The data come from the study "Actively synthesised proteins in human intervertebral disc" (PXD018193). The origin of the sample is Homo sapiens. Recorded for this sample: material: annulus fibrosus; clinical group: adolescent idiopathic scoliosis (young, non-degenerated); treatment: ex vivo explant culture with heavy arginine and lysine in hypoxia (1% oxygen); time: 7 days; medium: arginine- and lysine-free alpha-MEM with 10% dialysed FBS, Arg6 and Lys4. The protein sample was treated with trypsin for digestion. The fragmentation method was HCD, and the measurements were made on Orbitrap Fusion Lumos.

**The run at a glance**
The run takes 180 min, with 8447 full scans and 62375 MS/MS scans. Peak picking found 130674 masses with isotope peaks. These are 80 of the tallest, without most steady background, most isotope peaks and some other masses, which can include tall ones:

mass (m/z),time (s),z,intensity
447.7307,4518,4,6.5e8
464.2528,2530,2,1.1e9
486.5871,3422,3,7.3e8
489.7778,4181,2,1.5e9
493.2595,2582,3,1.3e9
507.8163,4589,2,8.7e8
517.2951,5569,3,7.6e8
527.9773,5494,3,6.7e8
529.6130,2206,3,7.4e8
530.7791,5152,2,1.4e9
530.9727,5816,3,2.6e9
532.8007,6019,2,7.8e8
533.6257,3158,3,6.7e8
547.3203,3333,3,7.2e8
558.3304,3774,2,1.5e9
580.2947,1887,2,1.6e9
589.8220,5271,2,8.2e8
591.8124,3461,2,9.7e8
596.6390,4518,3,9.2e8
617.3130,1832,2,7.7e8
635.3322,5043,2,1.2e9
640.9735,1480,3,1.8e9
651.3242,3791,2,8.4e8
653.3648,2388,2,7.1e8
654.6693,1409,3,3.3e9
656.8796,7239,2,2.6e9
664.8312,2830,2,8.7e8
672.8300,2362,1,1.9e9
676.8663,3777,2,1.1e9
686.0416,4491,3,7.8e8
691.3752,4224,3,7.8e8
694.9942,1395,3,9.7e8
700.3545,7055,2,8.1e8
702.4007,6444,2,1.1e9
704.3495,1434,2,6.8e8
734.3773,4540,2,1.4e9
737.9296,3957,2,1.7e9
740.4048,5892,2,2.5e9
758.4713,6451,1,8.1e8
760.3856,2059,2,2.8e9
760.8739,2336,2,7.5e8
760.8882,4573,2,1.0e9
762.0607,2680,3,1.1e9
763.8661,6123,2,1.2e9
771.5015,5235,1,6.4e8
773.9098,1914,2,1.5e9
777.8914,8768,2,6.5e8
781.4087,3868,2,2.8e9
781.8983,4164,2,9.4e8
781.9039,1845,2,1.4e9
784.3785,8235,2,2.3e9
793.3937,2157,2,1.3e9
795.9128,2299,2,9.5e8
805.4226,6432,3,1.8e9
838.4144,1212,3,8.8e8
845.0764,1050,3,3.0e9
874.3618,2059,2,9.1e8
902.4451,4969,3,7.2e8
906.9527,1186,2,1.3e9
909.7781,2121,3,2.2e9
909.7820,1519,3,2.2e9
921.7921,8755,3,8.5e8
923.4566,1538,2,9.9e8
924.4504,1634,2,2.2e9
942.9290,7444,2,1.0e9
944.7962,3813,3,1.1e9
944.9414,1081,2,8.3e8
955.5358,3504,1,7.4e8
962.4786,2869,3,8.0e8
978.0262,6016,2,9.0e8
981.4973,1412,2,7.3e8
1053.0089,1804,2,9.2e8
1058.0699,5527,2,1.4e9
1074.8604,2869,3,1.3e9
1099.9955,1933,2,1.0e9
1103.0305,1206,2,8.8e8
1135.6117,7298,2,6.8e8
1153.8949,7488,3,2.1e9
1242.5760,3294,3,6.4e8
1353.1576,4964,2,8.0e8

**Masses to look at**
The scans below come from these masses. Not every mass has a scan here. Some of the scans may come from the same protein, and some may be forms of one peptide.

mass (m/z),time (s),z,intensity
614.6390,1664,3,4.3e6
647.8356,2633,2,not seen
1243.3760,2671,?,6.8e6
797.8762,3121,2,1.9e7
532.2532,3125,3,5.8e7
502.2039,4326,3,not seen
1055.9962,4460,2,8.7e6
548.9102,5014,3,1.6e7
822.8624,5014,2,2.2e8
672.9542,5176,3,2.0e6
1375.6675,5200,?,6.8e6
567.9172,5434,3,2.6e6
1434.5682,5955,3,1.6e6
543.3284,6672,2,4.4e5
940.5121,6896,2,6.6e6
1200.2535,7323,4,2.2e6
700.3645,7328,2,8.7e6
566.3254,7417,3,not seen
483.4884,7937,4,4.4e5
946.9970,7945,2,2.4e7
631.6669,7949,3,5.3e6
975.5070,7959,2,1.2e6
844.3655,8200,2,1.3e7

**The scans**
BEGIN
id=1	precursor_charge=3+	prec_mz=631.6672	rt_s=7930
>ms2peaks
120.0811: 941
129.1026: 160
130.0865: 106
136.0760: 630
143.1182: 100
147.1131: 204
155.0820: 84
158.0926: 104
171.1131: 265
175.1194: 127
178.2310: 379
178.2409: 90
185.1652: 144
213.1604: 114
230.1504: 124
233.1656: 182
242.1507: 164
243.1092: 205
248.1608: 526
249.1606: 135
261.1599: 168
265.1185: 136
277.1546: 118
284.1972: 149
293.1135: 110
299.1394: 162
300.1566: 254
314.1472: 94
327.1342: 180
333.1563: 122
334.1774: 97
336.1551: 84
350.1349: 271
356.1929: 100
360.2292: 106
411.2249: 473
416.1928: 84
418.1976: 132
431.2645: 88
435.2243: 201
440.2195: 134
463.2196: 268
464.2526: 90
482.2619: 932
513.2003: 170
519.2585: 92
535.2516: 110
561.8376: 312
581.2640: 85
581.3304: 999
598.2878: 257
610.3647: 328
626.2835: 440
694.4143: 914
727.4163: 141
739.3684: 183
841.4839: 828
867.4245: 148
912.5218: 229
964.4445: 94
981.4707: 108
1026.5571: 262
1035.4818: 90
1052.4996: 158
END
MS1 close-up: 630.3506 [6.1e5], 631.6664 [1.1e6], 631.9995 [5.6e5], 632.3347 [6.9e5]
What each peak is: 120.08 [immonium F], 129.10 [y1-H2O], 130.09 [y1-NH3], 136.08 [immonium Y], 143.12 [a2], 147.11 [y1], 171.11 [b2], 185.17 [internal LV-CO], 213.16 [internal LV], 230.15 [y2-H2O], 233.17 [internal FL-CO], 242.15 [internal LQ], 243.11 [internal QN], 248.16 [y2], 249.16 [internal YL-CO], 261.16 [internal FL], 265.12 [internal YT], 277.15 [internal YL], 284.20 [internal LVA], 293.11 [internal EY], 299.14 [internal YY-CO], 300.16 [b3], 314.15 [internal QNA], 327.13 [internal YY], 333.16 [internal NAF], 334.18 [internal VAY], 336.16 [internal AYT], 350.13 [internal GEY], 356.19 [internal LQN], 360.23 [internal FLV], 411.22 [y3], 431.26 [internal AFLV], 435.22 [a4], 440.22 [internal YYL], 463.22 [b4], 464.25 [y4-H2O], 482.26 [y4], 513.20 [internal GEYY], 519.26 [internal YLQN], 581.33 [y5], 598.29 [a5], 626.28 [b5], 694.41 [y6], 739.37 [b6], 841.48 [y7], 867.42 [b7], 912.52 [y8], 964.44 [b8-NH3], 981.47 [b8], 1026.56 [y9], 1035.48 [b9-NH3], 1052.50 [b9]
Proposed sequence: LGEYYLQNAFLVAYTK (high, 99%)
Protein: Alpha-fetoprotein (AFP, P02771)

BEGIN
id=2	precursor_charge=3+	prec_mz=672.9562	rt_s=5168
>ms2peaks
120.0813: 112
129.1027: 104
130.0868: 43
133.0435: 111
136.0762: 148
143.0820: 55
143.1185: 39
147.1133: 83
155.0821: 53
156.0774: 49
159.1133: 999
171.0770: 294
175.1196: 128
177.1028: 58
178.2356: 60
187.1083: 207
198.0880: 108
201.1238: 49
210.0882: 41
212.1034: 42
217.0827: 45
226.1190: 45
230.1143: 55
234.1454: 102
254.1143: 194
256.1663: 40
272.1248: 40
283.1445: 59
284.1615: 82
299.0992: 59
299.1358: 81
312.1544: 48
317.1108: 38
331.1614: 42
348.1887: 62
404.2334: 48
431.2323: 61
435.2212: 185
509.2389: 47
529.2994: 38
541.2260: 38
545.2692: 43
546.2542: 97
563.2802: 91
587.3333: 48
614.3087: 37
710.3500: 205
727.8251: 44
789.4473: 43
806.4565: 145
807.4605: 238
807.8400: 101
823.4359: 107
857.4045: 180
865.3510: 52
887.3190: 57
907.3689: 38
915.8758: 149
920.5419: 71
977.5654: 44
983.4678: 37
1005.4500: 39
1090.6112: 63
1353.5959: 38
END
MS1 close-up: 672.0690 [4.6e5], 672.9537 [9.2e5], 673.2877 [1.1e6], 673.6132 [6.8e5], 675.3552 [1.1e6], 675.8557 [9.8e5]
What each peak is: no assignments
Proposed sequence: no reliable match

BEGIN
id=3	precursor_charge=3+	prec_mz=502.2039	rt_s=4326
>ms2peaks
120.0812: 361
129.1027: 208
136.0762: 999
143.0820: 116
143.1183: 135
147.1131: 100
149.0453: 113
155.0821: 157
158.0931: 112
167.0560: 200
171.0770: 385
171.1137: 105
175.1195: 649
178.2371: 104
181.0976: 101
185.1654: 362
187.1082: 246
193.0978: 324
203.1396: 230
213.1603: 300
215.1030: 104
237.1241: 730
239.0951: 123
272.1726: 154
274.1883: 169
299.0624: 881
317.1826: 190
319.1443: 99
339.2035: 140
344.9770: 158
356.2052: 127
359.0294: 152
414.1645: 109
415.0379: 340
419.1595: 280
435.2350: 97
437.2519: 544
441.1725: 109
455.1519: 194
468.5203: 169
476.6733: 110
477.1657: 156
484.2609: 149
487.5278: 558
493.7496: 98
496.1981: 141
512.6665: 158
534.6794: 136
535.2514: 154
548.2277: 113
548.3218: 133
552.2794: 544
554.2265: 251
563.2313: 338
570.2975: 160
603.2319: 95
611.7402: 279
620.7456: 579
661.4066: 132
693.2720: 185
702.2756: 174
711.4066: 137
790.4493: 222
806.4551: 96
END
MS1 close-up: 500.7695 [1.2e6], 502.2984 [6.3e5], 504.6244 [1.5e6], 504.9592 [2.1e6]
What each peak is: 136.08 [immonium Y], 158.09 [y1-NH3], 175.12 [y1], 237.12 [a2], 274.19 [y2], 414.16 [y10³⁺], 437.25 [y3], 468.52 [y11³⁺], 496.20 [parent-H2O³⁺], 535.25 [y4-NH3], 552.28 [y4], 554.23 [y9-H2O²⁺], 563.23 [y9²⁺], 611.74 [y10-H2O²⁺], 620.75 [y10²⁺], 693.27 [y11-H2O²⁺], 702.28 [y11²⁺]
Proposed sequence: TYDSYLGDDYVR + a calcium ion in place of two protons (+37.947 Da) (site open) (fairly high, 90%)
Protein: Serotransferrin (TF, Q29443, Bos taurus), a common contaminant

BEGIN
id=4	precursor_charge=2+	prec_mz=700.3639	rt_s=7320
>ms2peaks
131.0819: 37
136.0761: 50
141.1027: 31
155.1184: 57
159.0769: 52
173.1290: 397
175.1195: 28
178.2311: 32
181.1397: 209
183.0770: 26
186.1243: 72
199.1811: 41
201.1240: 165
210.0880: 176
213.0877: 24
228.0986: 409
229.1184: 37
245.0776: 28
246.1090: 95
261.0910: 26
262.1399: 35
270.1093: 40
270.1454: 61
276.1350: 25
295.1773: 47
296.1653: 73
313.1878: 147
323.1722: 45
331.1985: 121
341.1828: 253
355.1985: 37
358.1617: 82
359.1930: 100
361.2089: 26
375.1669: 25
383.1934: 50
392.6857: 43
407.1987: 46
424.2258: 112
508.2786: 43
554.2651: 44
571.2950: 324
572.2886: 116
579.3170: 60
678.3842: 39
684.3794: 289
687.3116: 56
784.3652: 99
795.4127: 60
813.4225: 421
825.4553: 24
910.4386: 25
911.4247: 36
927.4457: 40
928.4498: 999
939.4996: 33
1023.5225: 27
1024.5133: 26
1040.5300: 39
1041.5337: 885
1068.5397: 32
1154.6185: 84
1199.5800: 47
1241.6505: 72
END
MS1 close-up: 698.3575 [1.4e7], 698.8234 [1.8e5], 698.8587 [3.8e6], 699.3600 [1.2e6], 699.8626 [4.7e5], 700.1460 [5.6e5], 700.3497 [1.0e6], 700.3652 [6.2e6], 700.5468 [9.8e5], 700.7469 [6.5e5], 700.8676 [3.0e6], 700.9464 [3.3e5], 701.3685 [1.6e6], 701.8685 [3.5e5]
What each peak is: 131.08 [a2], 159.08 [b2], 173.13 [internal SI-CO], 181.14 [y1], 201.12 [internal SI], 228.10 [b3-H2O], 229.12 [internal ID], 245.08 [internal DE], 246.11 [b3], 276.14 [internal FQ], 296.17 [y2], 331.20 [a4], 341.18 [b4-H2O], 358.16 [internal IDE], 359.19 [b4], 407.20 [y3-NH3], 424.23 [y3], 554.27 [y4-NH3], 571.30 [y4], 684.38 [y5], 795.41 [y6-H2O], 813.42 [y6], 910.44 [y7-H2O], 911.42 [y7-NH3], 928.45 [y7], 1023.52 [y8-H2O], 1024.51 [y8-NH3], 1041.53 [y8], 1154.62 [y9], 1241.65 [y10]
Proposed sequence: ASSIIDELFQDR(+6) (high, 99%)
Protein: Clusterin (CLU, P10909)

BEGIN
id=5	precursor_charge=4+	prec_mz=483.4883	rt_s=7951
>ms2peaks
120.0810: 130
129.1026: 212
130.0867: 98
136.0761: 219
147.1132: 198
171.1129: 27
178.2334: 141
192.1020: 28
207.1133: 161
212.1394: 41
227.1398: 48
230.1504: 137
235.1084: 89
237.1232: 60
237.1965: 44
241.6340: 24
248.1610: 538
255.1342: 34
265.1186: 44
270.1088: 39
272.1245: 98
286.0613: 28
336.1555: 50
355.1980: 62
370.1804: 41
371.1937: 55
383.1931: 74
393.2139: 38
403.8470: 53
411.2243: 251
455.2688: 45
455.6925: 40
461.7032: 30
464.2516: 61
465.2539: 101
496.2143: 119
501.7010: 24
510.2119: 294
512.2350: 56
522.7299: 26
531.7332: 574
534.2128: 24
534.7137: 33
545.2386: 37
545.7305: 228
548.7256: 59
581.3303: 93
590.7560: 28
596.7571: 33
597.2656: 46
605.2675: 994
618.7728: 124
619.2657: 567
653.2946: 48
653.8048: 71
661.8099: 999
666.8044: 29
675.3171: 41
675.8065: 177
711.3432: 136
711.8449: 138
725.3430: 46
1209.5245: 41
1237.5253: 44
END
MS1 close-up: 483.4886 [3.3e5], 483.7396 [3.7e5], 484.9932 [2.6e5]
What each peak is: 120.08 [immonium F], 129.10 [y1-H2O], 130.09 [y1-NH3], 136.08 [immonium Y], 147.11 [y1], 171.11 [b2], 230.15 [y2-H2O], 241.63 [y4²⁺], 248.16 [y2], 336.16 [internal AYT], 393.21 [y3-H2O], 411.22 [y3], 464.25 [y4-H2O], 581.33 [y5], 1209.52 [a10], 1237.53 [b10]
Proposed sequence: LGEYYLQNAFLVAYTK and a calcium ion in place of two protons (+37.947 Da), position not fixed by the fragments (low, 40%) or other (low, 60%)
Protein: Alpha-fetoprotein (AFP, P02771), if the peptide is right

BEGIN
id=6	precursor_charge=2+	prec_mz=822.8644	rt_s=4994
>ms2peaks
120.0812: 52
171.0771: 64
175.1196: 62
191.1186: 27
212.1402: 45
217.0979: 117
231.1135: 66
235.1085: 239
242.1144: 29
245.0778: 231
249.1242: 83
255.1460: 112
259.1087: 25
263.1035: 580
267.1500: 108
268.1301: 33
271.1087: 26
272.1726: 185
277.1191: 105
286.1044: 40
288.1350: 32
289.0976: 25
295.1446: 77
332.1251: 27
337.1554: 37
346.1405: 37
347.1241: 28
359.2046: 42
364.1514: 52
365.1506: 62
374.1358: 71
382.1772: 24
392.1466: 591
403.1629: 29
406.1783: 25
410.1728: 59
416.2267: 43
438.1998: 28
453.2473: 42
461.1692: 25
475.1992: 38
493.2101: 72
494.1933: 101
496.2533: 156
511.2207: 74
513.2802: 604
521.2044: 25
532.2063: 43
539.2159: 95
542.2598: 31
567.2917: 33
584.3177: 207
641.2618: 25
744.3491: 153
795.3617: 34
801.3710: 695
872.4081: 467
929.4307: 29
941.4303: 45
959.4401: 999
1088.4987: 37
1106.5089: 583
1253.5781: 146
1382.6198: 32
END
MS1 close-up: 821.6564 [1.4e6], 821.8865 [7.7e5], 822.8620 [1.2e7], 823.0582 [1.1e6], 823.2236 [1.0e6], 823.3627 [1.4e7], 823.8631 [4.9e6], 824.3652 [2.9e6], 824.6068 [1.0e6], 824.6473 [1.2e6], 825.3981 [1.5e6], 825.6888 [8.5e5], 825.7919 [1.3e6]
What each peak is: 120.08 [immonium F], 175.12 [y1], 235.11 [a2], 242.11 [internal PGS], 245.08 [internal DE], 249.12 [internal EF-CO], 255.15 [y2-NH3], 259.11 [internal EF-H2O], 263.10 [b2], 267.15 [internal FF-CO], 272.17 [y2], 277.12 [internal EF], 289.10 [internal AGC(cam)], 295.14 [internal FF], 359.20 [y3], 364.15 [a3], 374.14 [b3-H2O], 382.18 [internal FFS], 392.15 [b3], 416.23 [y4], 496.25 [y5-NH3], 511.22 [a4], 513.28 [y5], 521.20 [b4-H2O], 539.22 [b4], 567.29 [y6-NH3], 584.32 [y6], 744.35 [y7], 801.37 [y8], 872.41 [y9], 941.43 [y10-H2O], 959.44 [y10], 1088.50 [y11-H2O], 1106.51 [y11], 1253.58 [y12], 1382.62 [y13]
Proposed sequence: FDEFFSAGC(cam)APGSPR (high, 99%)
Protein: Serotransferrin (TF, Q29443, Bos taurus), a common contaminant

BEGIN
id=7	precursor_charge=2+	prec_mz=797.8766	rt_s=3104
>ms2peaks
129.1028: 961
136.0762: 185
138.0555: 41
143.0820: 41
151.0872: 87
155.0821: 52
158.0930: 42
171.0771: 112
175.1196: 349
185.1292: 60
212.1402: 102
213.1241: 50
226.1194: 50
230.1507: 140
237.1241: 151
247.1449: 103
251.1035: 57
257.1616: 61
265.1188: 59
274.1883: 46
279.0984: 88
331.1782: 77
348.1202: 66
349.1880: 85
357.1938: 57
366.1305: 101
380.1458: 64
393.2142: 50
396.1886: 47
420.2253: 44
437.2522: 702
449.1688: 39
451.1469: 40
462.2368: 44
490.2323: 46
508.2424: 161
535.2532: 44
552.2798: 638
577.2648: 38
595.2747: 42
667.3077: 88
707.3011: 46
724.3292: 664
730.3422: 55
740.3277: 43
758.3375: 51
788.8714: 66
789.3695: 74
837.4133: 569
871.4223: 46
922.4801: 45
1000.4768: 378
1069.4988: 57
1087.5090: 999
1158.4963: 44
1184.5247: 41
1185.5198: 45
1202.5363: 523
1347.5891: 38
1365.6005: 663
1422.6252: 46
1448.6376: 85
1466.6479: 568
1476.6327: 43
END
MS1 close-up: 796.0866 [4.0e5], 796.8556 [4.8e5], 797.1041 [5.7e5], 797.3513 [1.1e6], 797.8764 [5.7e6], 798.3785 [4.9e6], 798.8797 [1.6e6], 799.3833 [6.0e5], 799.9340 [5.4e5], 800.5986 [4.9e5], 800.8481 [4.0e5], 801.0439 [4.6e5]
Compared with scan 3, this peptide measures about 90.15 Da heavier. The peaks in common include scan 3's y1, y2, y3 and y4.
What each peak is: 136.08 [immonium Y], 158.09 [y1-NH3], 175.12 [y1], 212.14 [b2-H2O], 213.12 [b2-NH3], 230.15 [b2], 237.12 [internal TY-CO], 251.10 [internal SY], 257.16 [y2-NH3], 265.12 [internal TY], 274.19 [y2], 279.10 [internal YD], 348.12 [internal YDS-H2O], 366.13 [internal YDS], 380.15 [internal TYD], 393.21 [b3], 420.23 [y3-NH3], 437.25 [y3], 451.15 [internal GDDY], 490.23 [b4-H2O], 508.24 [b4], 535.25 [y4-NH3], 552.28 [y4], 577.26 [b5-H2O], 595.27 [b5], 667.31 [y5], 707.30 [y6-NH3], 724.33 [y6], 730.34 [a6], 740.33 [b6-H2O], 758.34 [b6], 788.87 [parent-H2O²⁺], 789.37 [parent-NH3²⁺], 837.41 [y7], 871.42 [b7], 1000.48 [y8], 1069.50 [y9-H2O], 1087.51 [y9], 1158.50 [b10], 1184.52 [y10-H2O], 1185.52 [y10-NH3], 1202.54 [y10], 1347.59 [y11-H2O], 1365.60 [y11], 1448.64 [y12-H2O], 1466.65 [y12]
Proposed sequence: KTYDSYLGDDYVR (high, 99%)
Protein: Serotransferrin (TF, Q29443, Bos taurus), a common contaminant

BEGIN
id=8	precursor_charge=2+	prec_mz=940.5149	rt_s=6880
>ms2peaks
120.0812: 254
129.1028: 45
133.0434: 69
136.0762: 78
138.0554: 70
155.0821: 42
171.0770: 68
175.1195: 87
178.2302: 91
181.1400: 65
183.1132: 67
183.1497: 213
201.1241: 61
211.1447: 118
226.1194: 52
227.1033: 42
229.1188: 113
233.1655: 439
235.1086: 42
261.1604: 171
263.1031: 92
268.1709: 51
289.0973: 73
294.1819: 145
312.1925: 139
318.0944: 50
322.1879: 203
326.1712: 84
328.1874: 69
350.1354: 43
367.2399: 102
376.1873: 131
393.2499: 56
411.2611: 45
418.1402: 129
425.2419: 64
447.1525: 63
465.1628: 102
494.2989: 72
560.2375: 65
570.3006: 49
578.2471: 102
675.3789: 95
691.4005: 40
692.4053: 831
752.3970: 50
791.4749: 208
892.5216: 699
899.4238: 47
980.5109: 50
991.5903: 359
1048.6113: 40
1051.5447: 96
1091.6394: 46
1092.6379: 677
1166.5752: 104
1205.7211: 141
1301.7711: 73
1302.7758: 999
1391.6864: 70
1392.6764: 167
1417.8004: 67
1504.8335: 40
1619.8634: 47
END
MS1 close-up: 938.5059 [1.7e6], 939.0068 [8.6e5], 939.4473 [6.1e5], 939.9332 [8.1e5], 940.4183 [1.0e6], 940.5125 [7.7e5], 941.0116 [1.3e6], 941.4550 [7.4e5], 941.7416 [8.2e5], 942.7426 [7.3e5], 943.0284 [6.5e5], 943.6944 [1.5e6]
What each peak is: 120.08 [immonium F], 181.14 [y1], 183.11 [internal TV-H2O], 183.15 [internal PI-CO], 201.12 [internal TV], 211.14 [internal PI], 229.12 [internal VE], 233.17 [a2], 235.11 [internal FD-CO], 261.16 [b2], 263.10 [internal FD], 268.17 [y2], 294.18 [internal PIT-H2O], 312.19 [internal PIT], 318.09 [internal DSD], 326.17 [internal DPI], 328.19 [internal VEV], 350.14 [internal FDS], 367.24 [y3], 376.19 [b3], 411.26 [internal PITV], 425.24 [internal VPVE], 465.16 [internal FDSD], 560.24 [b5-H2O], 578.25 [b5], 675.38 [y6-NH3], 692.41 [y6], 791.47 [y7], 892.52 [y8], 991.59 [y9], 1092.64 [y10], 1205.72 [y11], 1302.78 [y12], 1417.80 [y13], 1504.83 [y14], 1619.86 [y15]
Proposed sequence: LFDSDPITVTVPVEVSR(+6) (high, 99%)
Protein: Clusterin (CLU, P10909)

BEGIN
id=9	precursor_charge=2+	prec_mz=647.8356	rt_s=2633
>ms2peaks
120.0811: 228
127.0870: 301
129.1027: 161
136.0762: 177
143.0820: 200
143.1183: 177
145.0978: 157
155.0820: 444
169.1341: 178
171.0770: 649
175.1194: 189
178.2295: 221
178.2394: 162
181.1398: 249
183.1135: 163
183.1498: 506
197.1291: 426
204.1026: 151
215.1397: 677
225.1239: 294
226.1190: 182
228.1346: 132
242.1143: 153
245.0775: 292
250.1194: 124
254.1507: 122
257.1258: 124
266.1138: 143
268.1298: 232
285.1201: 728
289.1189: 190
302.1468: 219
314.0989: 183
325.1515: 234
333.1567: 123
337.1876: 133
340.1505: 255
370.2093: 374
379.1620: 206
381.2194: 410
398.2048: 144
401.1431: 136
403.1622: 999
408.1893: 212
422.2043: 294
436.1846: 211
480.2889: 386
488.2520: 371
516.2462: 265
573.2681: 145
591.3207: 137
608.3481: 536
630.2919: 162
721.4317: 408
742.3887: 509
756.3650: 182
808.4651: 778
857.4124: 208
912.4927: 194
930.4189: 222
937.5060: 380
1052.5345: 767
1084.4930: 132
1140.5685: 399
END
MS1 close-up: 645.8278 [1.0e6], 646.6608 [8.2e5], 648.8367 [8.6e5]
What each peak is: 181.14 [y1], 215.14 [a2], 225.12 [b2-H2O], 340.15 [b3-H2O], 381.22 [y3], 480.29 [y4], 591.32 [y5-NH3], 608.35 [y5], 721.43 [y6], 808.47 [y7], 937.51 [y8], 1052.53 [y9]
Proposed sequence: ELDESLQVAER(+6) (high, 99%)
Protein: Clusterin (CLU, P10909)

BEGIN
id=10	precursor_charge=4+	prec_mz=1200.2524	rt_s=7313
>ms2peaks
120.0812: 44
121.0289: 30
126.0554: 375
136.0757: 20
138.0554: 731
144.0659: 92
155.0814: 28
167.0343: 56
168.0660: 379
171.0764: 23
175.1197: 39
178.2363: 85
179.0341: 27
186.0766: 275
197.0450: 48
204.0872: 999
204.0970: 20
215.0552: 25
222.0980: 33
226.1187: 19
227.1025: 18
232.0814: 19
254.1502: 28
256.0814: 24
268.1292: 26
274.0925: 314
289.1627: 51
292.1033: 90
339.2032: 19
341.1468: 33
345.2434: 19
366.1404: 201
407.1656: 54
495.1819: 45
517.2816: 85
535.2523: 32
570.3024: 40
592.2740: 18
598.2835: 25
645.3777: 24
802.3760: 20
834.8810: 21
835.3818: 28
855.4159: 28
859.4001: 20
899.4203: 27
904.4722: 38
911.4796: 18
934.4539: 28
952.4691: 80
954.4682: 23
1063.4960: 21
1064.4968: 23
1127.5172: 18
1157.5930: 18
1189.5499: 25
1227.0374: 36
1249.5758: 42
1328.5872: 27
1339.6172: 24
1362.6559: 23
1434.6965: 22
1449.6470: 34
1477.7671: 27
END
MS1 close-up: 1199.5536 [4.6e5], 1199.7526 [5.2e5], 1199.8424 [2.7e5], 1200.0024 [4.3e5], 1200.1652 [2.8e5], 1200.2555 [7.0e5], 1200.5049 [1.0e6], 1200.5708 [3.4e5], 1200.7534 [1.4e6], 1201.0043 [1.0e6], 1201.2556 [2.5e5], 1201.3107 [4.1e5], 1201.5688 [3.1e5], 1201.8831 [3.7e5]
What each peak is: no assignments
Proposed sequence: unknown

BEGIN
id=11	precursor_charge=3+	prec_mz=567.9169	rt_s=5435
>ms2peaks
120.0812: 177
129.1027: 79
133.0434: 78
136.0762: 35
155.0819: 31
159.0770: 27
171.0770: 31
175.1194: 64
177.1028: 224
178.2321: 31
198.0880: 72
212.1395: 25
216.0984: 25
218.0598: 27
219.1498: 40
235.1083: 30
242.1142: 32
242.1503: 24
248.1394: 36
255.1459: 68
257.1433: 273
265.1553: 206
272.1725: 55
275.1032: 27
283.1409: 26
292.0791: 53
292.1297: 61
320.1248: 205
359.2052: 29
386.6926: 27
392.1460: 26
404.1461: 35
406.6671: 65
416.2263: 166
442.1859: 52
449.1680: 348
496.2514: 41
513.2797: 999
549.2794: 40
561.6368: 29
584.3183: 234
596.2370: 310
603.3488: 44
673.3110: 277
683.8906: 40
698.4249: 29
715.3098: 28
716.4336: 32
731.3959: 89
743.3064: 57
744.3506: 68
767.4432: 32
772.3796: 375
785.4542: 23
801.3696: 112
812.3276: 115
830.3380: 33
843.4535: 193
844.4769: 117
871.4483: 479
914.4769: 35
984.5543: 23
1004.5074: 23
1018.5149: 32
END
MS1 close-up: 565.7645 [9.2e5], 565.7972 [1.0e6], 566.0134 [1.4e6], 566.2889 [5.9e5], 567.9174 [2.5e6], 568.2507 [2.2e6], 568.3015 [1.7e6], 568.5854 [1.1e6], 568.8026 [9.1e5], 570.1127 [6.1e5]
Relative to scan 6, this peptide measures about 57.01 Da heavier. Shared peaks include that scan's y1, y2, y3, y4, y5, y6, y7 and y8. Shifted by that mass: scan 6's b2 to 320.12, b3 to 449.17, b4 to 596.24.
What each peak is: 120.08 [immonium F], 133.04 [immonium C(cam)], 155.08 [internal PG], 159.08 [internal SA], 175.12 [y1], 177.10 [a1], 198.09 [internal SAG-H2O], 216.10 [internal SAG], 218.06 [internal GC(cam)], 235.11 [internal FS], 242.11 [internal PGS], 248.14 [y5-H2O²⁺], 255.15 [y2-NH3], 257.14 [y5²⁺], 272.17 [y2], 292.13 [a2], 320.12 [b2], 359.21 [y3], 392.15 [internal DEF], 416.23 [y4], 449.17 [b3], 496.25 [y5-NH3], 513.28 [y5], 584.32 [y6], 596.24 [b4], 715.31 [a5], 743.31 [b5], 744.35 [y7], 801.37 [y8], 812.33 [b6-H2O], 830.34 [b6]
Proposed sequence: (cam)-FDEFFSAGC(cam)APGSPR (medium, 75%) or other (very low, 25%)
Protein: Serotransferrin (TF, Q29443, Bos taurus), a common contaminant, if the peptide is right

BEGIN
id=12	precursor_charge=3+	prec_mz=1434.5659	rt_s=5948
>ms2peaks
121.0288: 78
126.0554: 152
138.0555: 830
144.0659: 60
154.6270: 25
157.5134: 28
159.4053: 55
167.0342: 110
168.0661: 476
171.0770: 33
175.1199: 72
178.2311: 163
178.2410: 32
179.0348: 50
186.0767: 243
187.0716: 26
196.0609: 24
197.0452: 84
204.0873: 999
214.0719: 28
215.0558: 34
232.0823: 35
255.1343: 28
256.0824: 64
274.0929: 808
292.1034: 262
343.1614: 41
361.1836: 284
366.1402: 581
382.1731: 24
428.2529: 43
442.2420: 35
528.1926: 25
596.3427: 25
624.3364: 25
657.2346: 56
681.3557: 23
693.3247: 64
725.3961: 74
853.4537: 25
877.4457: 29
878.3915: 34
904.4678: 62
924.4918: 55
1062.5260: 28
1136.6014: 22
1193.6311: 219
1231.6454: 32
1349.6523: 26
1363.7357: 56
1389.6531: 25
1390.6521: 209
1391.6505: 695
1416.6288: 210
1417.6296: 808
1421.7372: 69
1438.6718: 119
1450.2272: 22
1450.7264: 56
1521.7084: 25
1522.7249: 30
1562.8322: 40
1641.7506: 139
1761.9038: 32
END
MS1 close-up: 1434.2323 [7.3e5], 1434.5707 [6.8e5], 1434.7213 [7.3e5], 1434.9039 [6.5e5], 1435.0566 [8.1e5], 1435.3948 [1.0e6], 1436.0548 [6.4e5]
What each peak is: no assignments
Proposed sequence: unidentified

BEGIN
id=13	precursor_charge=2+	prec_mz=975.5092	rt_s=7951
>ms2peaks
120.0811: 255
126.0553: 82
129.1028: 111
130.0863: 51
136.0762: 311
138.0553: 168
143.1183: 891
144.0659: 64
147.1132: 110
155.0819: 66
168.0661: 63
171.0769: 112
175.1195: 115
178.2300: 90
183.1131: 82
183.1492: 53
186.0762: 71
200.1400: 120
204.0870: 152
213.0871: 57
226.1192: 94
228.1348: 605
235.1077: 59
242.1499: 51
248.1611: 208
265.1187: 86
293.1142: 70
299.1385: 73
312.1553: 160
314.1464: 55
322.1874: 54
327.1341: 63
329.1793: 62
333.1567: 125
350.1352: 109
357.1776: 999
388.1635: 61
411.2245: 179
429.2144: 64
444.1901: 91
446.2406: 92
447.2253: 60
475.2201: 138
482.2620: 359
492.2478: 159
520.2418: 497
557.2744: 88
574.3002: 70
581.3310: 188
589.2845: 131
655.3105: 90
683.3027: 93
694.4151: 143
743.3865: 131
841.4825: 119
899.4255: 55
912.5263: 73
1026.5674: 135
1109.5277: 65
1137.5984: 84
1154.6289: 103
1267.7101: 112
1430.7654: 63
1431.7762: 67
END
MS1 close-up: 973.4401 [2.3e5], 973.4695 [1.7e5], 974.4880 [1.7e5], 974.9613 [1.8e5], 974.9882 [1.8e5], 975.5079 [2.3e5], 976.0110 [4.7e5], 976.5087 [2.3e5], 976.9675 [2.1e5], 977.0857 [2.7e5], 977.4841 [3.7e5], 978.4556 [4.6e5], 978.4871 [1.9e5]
Against scan 1, this peptide measures about 57.02 Da heavier. Recurring here: scan 1's y2, y3, y4, y5, y6, y7, y8 and y9. Shifted by that mass: that scan's b2 to 228.13, b3 to 357.18, b4 to 520.24, b5 to 683.30, b9 to 1109.53.
What each peak is: 120.08 [immonium F], 129.10 [y1-H2O], 130.09 [y1-NH3], 136.08 [immonium Y], 143.12 [a1], 147.11 [y1], 200.14 [a2], 228.13 [b2], 235.11 [internal AY], 242.15 [internal LQ], 248.16 [y2], 265.12 [internal YT], 293.11 [internal EY], 299.14 [internal YY-CO], 314.15 [internal QNA], 327.13 [internal YY], 329.18 [a3], 333.16 [internal NAF], 350.14 [internal GEY], 357.18 [b3], 411.22 [y3], 446.24 [internal NAFL], 482.26 [y4], 492.25 [a4], 520.24 [b4], 581.33 [y5], 655.31 [a5], 683.30 [b5], 694.42 [y6], 841.48 [y7], 912.53 [y8], 1026.57 [y9], 1109.53 [b9], 1137.60 [y10-NH3], 1154.63 [y10], 1267.71 [y11], 1430.77 [y12], 1431.78 [y12 13C]
Proposed sequence: (cam)-LGEYYLQNAFLVAYTK (medium, 75%) or other (very low, 25%)
Protein: Alpha-fetoprotein (AFP, P02771), if the peptide is right

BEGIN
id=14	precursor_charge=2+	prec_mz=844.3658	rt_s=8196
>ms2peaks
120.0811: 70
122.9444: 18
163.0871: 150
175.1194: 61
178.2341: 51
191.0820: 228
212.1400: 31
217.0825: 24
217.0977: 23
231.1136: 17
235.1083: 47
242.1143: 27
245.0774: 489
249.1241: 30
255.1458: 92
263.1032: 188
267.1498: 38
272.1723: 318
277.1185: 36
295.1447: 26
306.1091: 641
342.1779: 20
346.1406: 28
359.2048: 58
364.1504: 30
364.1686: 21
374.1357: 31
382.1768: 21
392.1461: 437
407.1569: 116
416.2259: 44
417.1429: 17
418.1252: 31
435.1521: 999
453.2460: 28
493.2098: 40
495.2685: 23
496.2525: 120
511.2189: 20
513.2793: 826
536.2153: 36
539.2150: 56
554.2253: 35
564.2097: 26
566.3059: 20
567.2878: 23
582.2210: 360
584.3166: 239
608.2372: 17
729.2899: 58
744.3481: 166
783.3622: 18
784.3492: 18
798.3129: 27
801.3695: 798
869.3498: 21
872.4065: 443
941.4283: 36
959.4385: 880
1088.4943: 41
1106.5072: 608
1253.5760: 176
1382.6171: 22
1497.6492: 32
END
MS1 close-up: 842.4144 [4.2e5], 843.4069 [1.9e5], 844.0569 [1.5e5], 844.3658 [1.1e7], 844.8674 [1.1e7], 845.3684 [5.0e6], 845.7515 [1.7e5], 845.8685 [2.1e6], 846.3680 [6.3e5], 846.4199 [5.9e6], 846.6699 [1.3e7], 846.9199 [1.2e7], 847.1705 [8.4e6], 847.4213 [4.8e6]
Against scan 6, the neutral mass is about 43.00 Da heavier. Recurring here: scan 6's y6, y7, y8, y9, y10, y11, y12 and y13. Shifted by that mass: that scan's b2 to 306.11, b3 to 435.15, b4 to 582.22.
What each peak is: 120.08 [immonium F], 163.09 [a1], 175.12 [y1], 191.08 [b1], 217.08 [internal DE-CO], 217.10 [internal FS-H2O], 235.11 [internal FS], 242.11 [internal PGS], 245.08 [internal DE], 249.12 [internal EF-CO], 255.15 [y2-NH3], 267.15 [internal FF-CO], 272.17 [y2], 277.12 [internal EF], 295.14 [internal FF], 306.11 [b2], 342.18 [y3-NH3], 359.20 [y3], 364.17 [internal FFS-H2O], 374.14 [internal DEF-H2O], 382.18 [internal FFS], 392.15 [internal DEF], 407.16 [a3], 416.23 [y4], 417.14 [b3-H2O], 435.15 [b3], 495.27 [y5-H2O], 496.25 [y5-NH3], 511.22 [internal EFFS], 513.28 [y5], 539.22 [internal DEFF], 554.23 [a4], 564.21 [b4-H2O], 566.31 [y6-H2O], 567.29 [y6-NH3], 582.22 [b4], 584.32 [y6], 729.29 [b5], 744.35 [y7], 783.36 [y8-H2O], 784.35 [y8-NH3], 798.31 [b6-H2O], 801.37 [y8], 869.35 [b7-H2O], 872.41 [y9], 941.43 [y10-H2O], 959.44 [y10], 1088.49 [y11-H2O], 1106.51 [y11], 1253.58 [y12], 1382.62 [y13], 1497.65 [y14]
Proposed sequence: (carb)-FDEFFSAGC(cam)APGSPR (fairly high, 90%)
Protein: Serotransferrin (TF, Q29443, Bos taurus), a common contaminant

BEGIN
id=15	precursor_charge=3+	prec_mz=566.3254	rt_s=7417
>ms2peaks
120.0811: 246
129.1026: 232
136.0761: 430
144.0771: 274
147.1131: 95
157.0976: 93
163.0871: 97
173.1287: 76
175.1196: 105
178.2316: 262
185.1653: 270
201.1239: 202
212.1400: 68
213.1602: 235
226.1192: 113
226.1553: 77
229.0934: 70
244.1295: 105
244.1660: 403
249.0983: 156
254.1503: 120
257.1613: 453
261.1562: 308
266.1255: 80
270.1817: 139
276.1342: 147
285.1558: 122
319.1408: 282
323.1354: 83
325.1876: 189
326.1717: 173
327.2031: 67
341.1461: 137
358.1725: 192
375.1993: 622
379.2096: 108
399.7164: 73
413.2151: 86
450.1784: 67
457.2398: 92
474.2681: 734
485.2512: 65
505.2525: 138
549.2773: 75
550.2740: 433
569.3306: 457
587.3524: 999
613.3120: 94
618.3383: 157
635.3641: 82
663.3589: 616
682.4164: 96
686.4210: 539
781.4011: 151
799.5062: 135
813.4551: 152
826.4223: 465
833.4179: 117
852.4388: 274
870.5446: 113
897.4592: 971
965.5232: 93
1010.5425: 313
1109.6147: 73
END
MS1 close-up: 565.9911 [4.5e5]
What each peak is: 163.09 [b3-NH3²⁺], 175.12 [y1], 375.20 [b7-NH3²⁺], 457.24 [y4-NH3], 474.27 [y4], 587.35 [y5], 686.42 [y6], 799.51 [y7], 1010.54 [b9]
Proposed sequence: GQRNRPGMLVLTPTR selected as M+1 (medium, 75%) or other (very low, 25%)
Protein: Probable ATP-dependent RNA helicase DDX43 (DDX43, Q9NXZ2), if the peptide is right

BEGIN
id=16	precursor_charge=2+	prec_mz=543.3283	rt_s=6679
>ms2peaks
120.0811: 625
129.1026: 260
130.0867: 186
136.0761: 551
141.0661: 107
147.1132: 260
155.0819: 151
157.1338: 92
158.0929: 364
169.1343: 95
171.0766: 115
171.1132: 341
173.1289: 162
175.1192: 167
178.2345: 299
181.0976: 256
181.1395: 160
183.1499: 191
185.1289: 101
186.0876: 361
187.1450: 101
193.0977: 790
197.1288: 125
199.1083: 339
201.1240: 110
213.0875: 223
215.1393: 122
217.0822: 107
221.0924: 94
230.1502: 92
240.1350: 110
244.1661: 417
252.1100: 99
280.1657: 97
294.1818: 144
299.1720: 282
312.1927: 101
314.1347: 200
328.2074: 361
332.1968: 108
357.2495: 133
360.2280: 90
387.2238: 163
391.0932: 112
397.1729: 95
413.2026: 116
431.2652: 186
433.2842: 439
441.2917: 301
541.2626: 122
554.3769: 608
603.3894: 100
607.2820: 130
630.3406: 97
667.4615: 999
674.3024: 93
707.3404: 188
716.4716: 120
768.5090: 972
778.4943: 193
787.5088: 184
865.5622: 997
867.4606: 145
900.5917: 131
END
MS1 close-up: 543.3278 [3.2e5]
What each peak is: 120.08 [immonium F], 136.08 [immonium Y], 171.11 [internal PT-CO], 181.10 [internal PT-H2O], 181.14 [y1], 187.15 [internal TL-CO], 193.10 [a2], 197.13 [internal TL-H2O], 199.11 [internal PT], 215.14 [internal TL], 221.09 [b2], 294.18 [internal PTL-H2O], 312.19 [internal PTL], 328.21 [y2], 433.28 [y7²⁺], 441.29 [y3], 554.38 [y4], 667.46 [y5], 768.51 [y6], 865.56 [y7]
Proposed sequence: GYPTLLLFR(+6) (high, 99%)
Protein: Thioredoxin domain-containing protein 5 (TXNDC5, Q8NBS9)

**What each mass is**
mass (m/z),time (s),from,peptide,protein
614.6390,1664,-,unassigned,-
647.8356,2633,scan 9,ELDESLQVAER(+6),CLU
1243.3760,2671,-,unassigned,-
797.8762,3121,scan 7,KTYDSYLGDDYVR,"TF of Bos taurus, a contaminant"
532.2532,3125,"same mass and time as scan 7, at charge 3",KTYDSYLGDDYVR,"TF of Bos taurus, a contaminant"
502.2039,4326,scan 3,"TYDSYLGDDYVR, carrying a calcium ion in place of two protons (+37.947 Da) at an undetermined site","TF of Bos taurus, a contaminant"
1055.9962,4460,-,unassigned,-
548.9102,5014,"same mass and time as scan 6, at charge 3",FDEFFSAGC(cam)APGSPR,"TF of Bos taurus, a contaminant"
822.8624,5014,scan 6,FDEFFSAGC(cam)APGSPR,"TF of Bos taurus, a contaminant"
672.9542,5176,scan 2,unassigned,-
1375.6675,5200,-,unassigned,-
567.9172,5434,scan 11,(cam)-FDEFFSAGC(cam)APGSPR (uncertain),"TF of Bos taurus, a contaminant, if the peptide is right"
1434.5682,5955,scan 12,unassigned,-
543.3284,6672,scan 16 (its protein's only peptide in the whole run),GYPTLLLFR(+6),TXNDC5 (rests on one peptide)
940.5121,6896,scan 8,LFDSDPITVTVPVEVSR(+6),CLU
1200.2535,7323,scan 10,unassigned,-
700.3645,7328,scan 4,ASSIIDELFQDR(+6),CLU
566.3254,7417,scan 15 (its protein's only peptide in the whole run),GQRNRPGMLVLTPTR selected as M+1 (uncertain),"DDX43, if the peptide is right (rests on one peptide)"
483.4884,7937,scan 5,"LGEYYLQNAFLVAYTK, carrying a calcium ion in place of two protons (+37.947 Da) at an undetermined site (only a guess)","AFP, if the peptide is right"
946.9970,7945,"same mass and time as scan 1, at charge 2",LGEYYLQNAFLVAYTK,AFP
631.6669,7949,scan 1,LGEYYLQNAFLVAYTK,AFP
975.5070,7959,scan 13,(cam)-LGEYYLQNAFLVAYTK (uncertain),"AFP, if the peptide is right"
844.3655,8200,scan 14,(carb)-FDEFFSAGC(cam)APGSPR,"TF of Bos taurus, a contaminant"

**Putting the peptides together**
- Scans 3, 6, 7 and 14: 3 peptides of Serotransferrin (TF, Q29443, Bos taurus), a common contaminant. These scans cover residues 499-513 and 670-682 of its 704 residues. Scan 11 may belong here too.
- Scans 4, 8 and 9: 3 peptides of Clusterin (CLU, P10909). These scans cover residues 183-194, 326-336 and 409-425 of its 449 residues.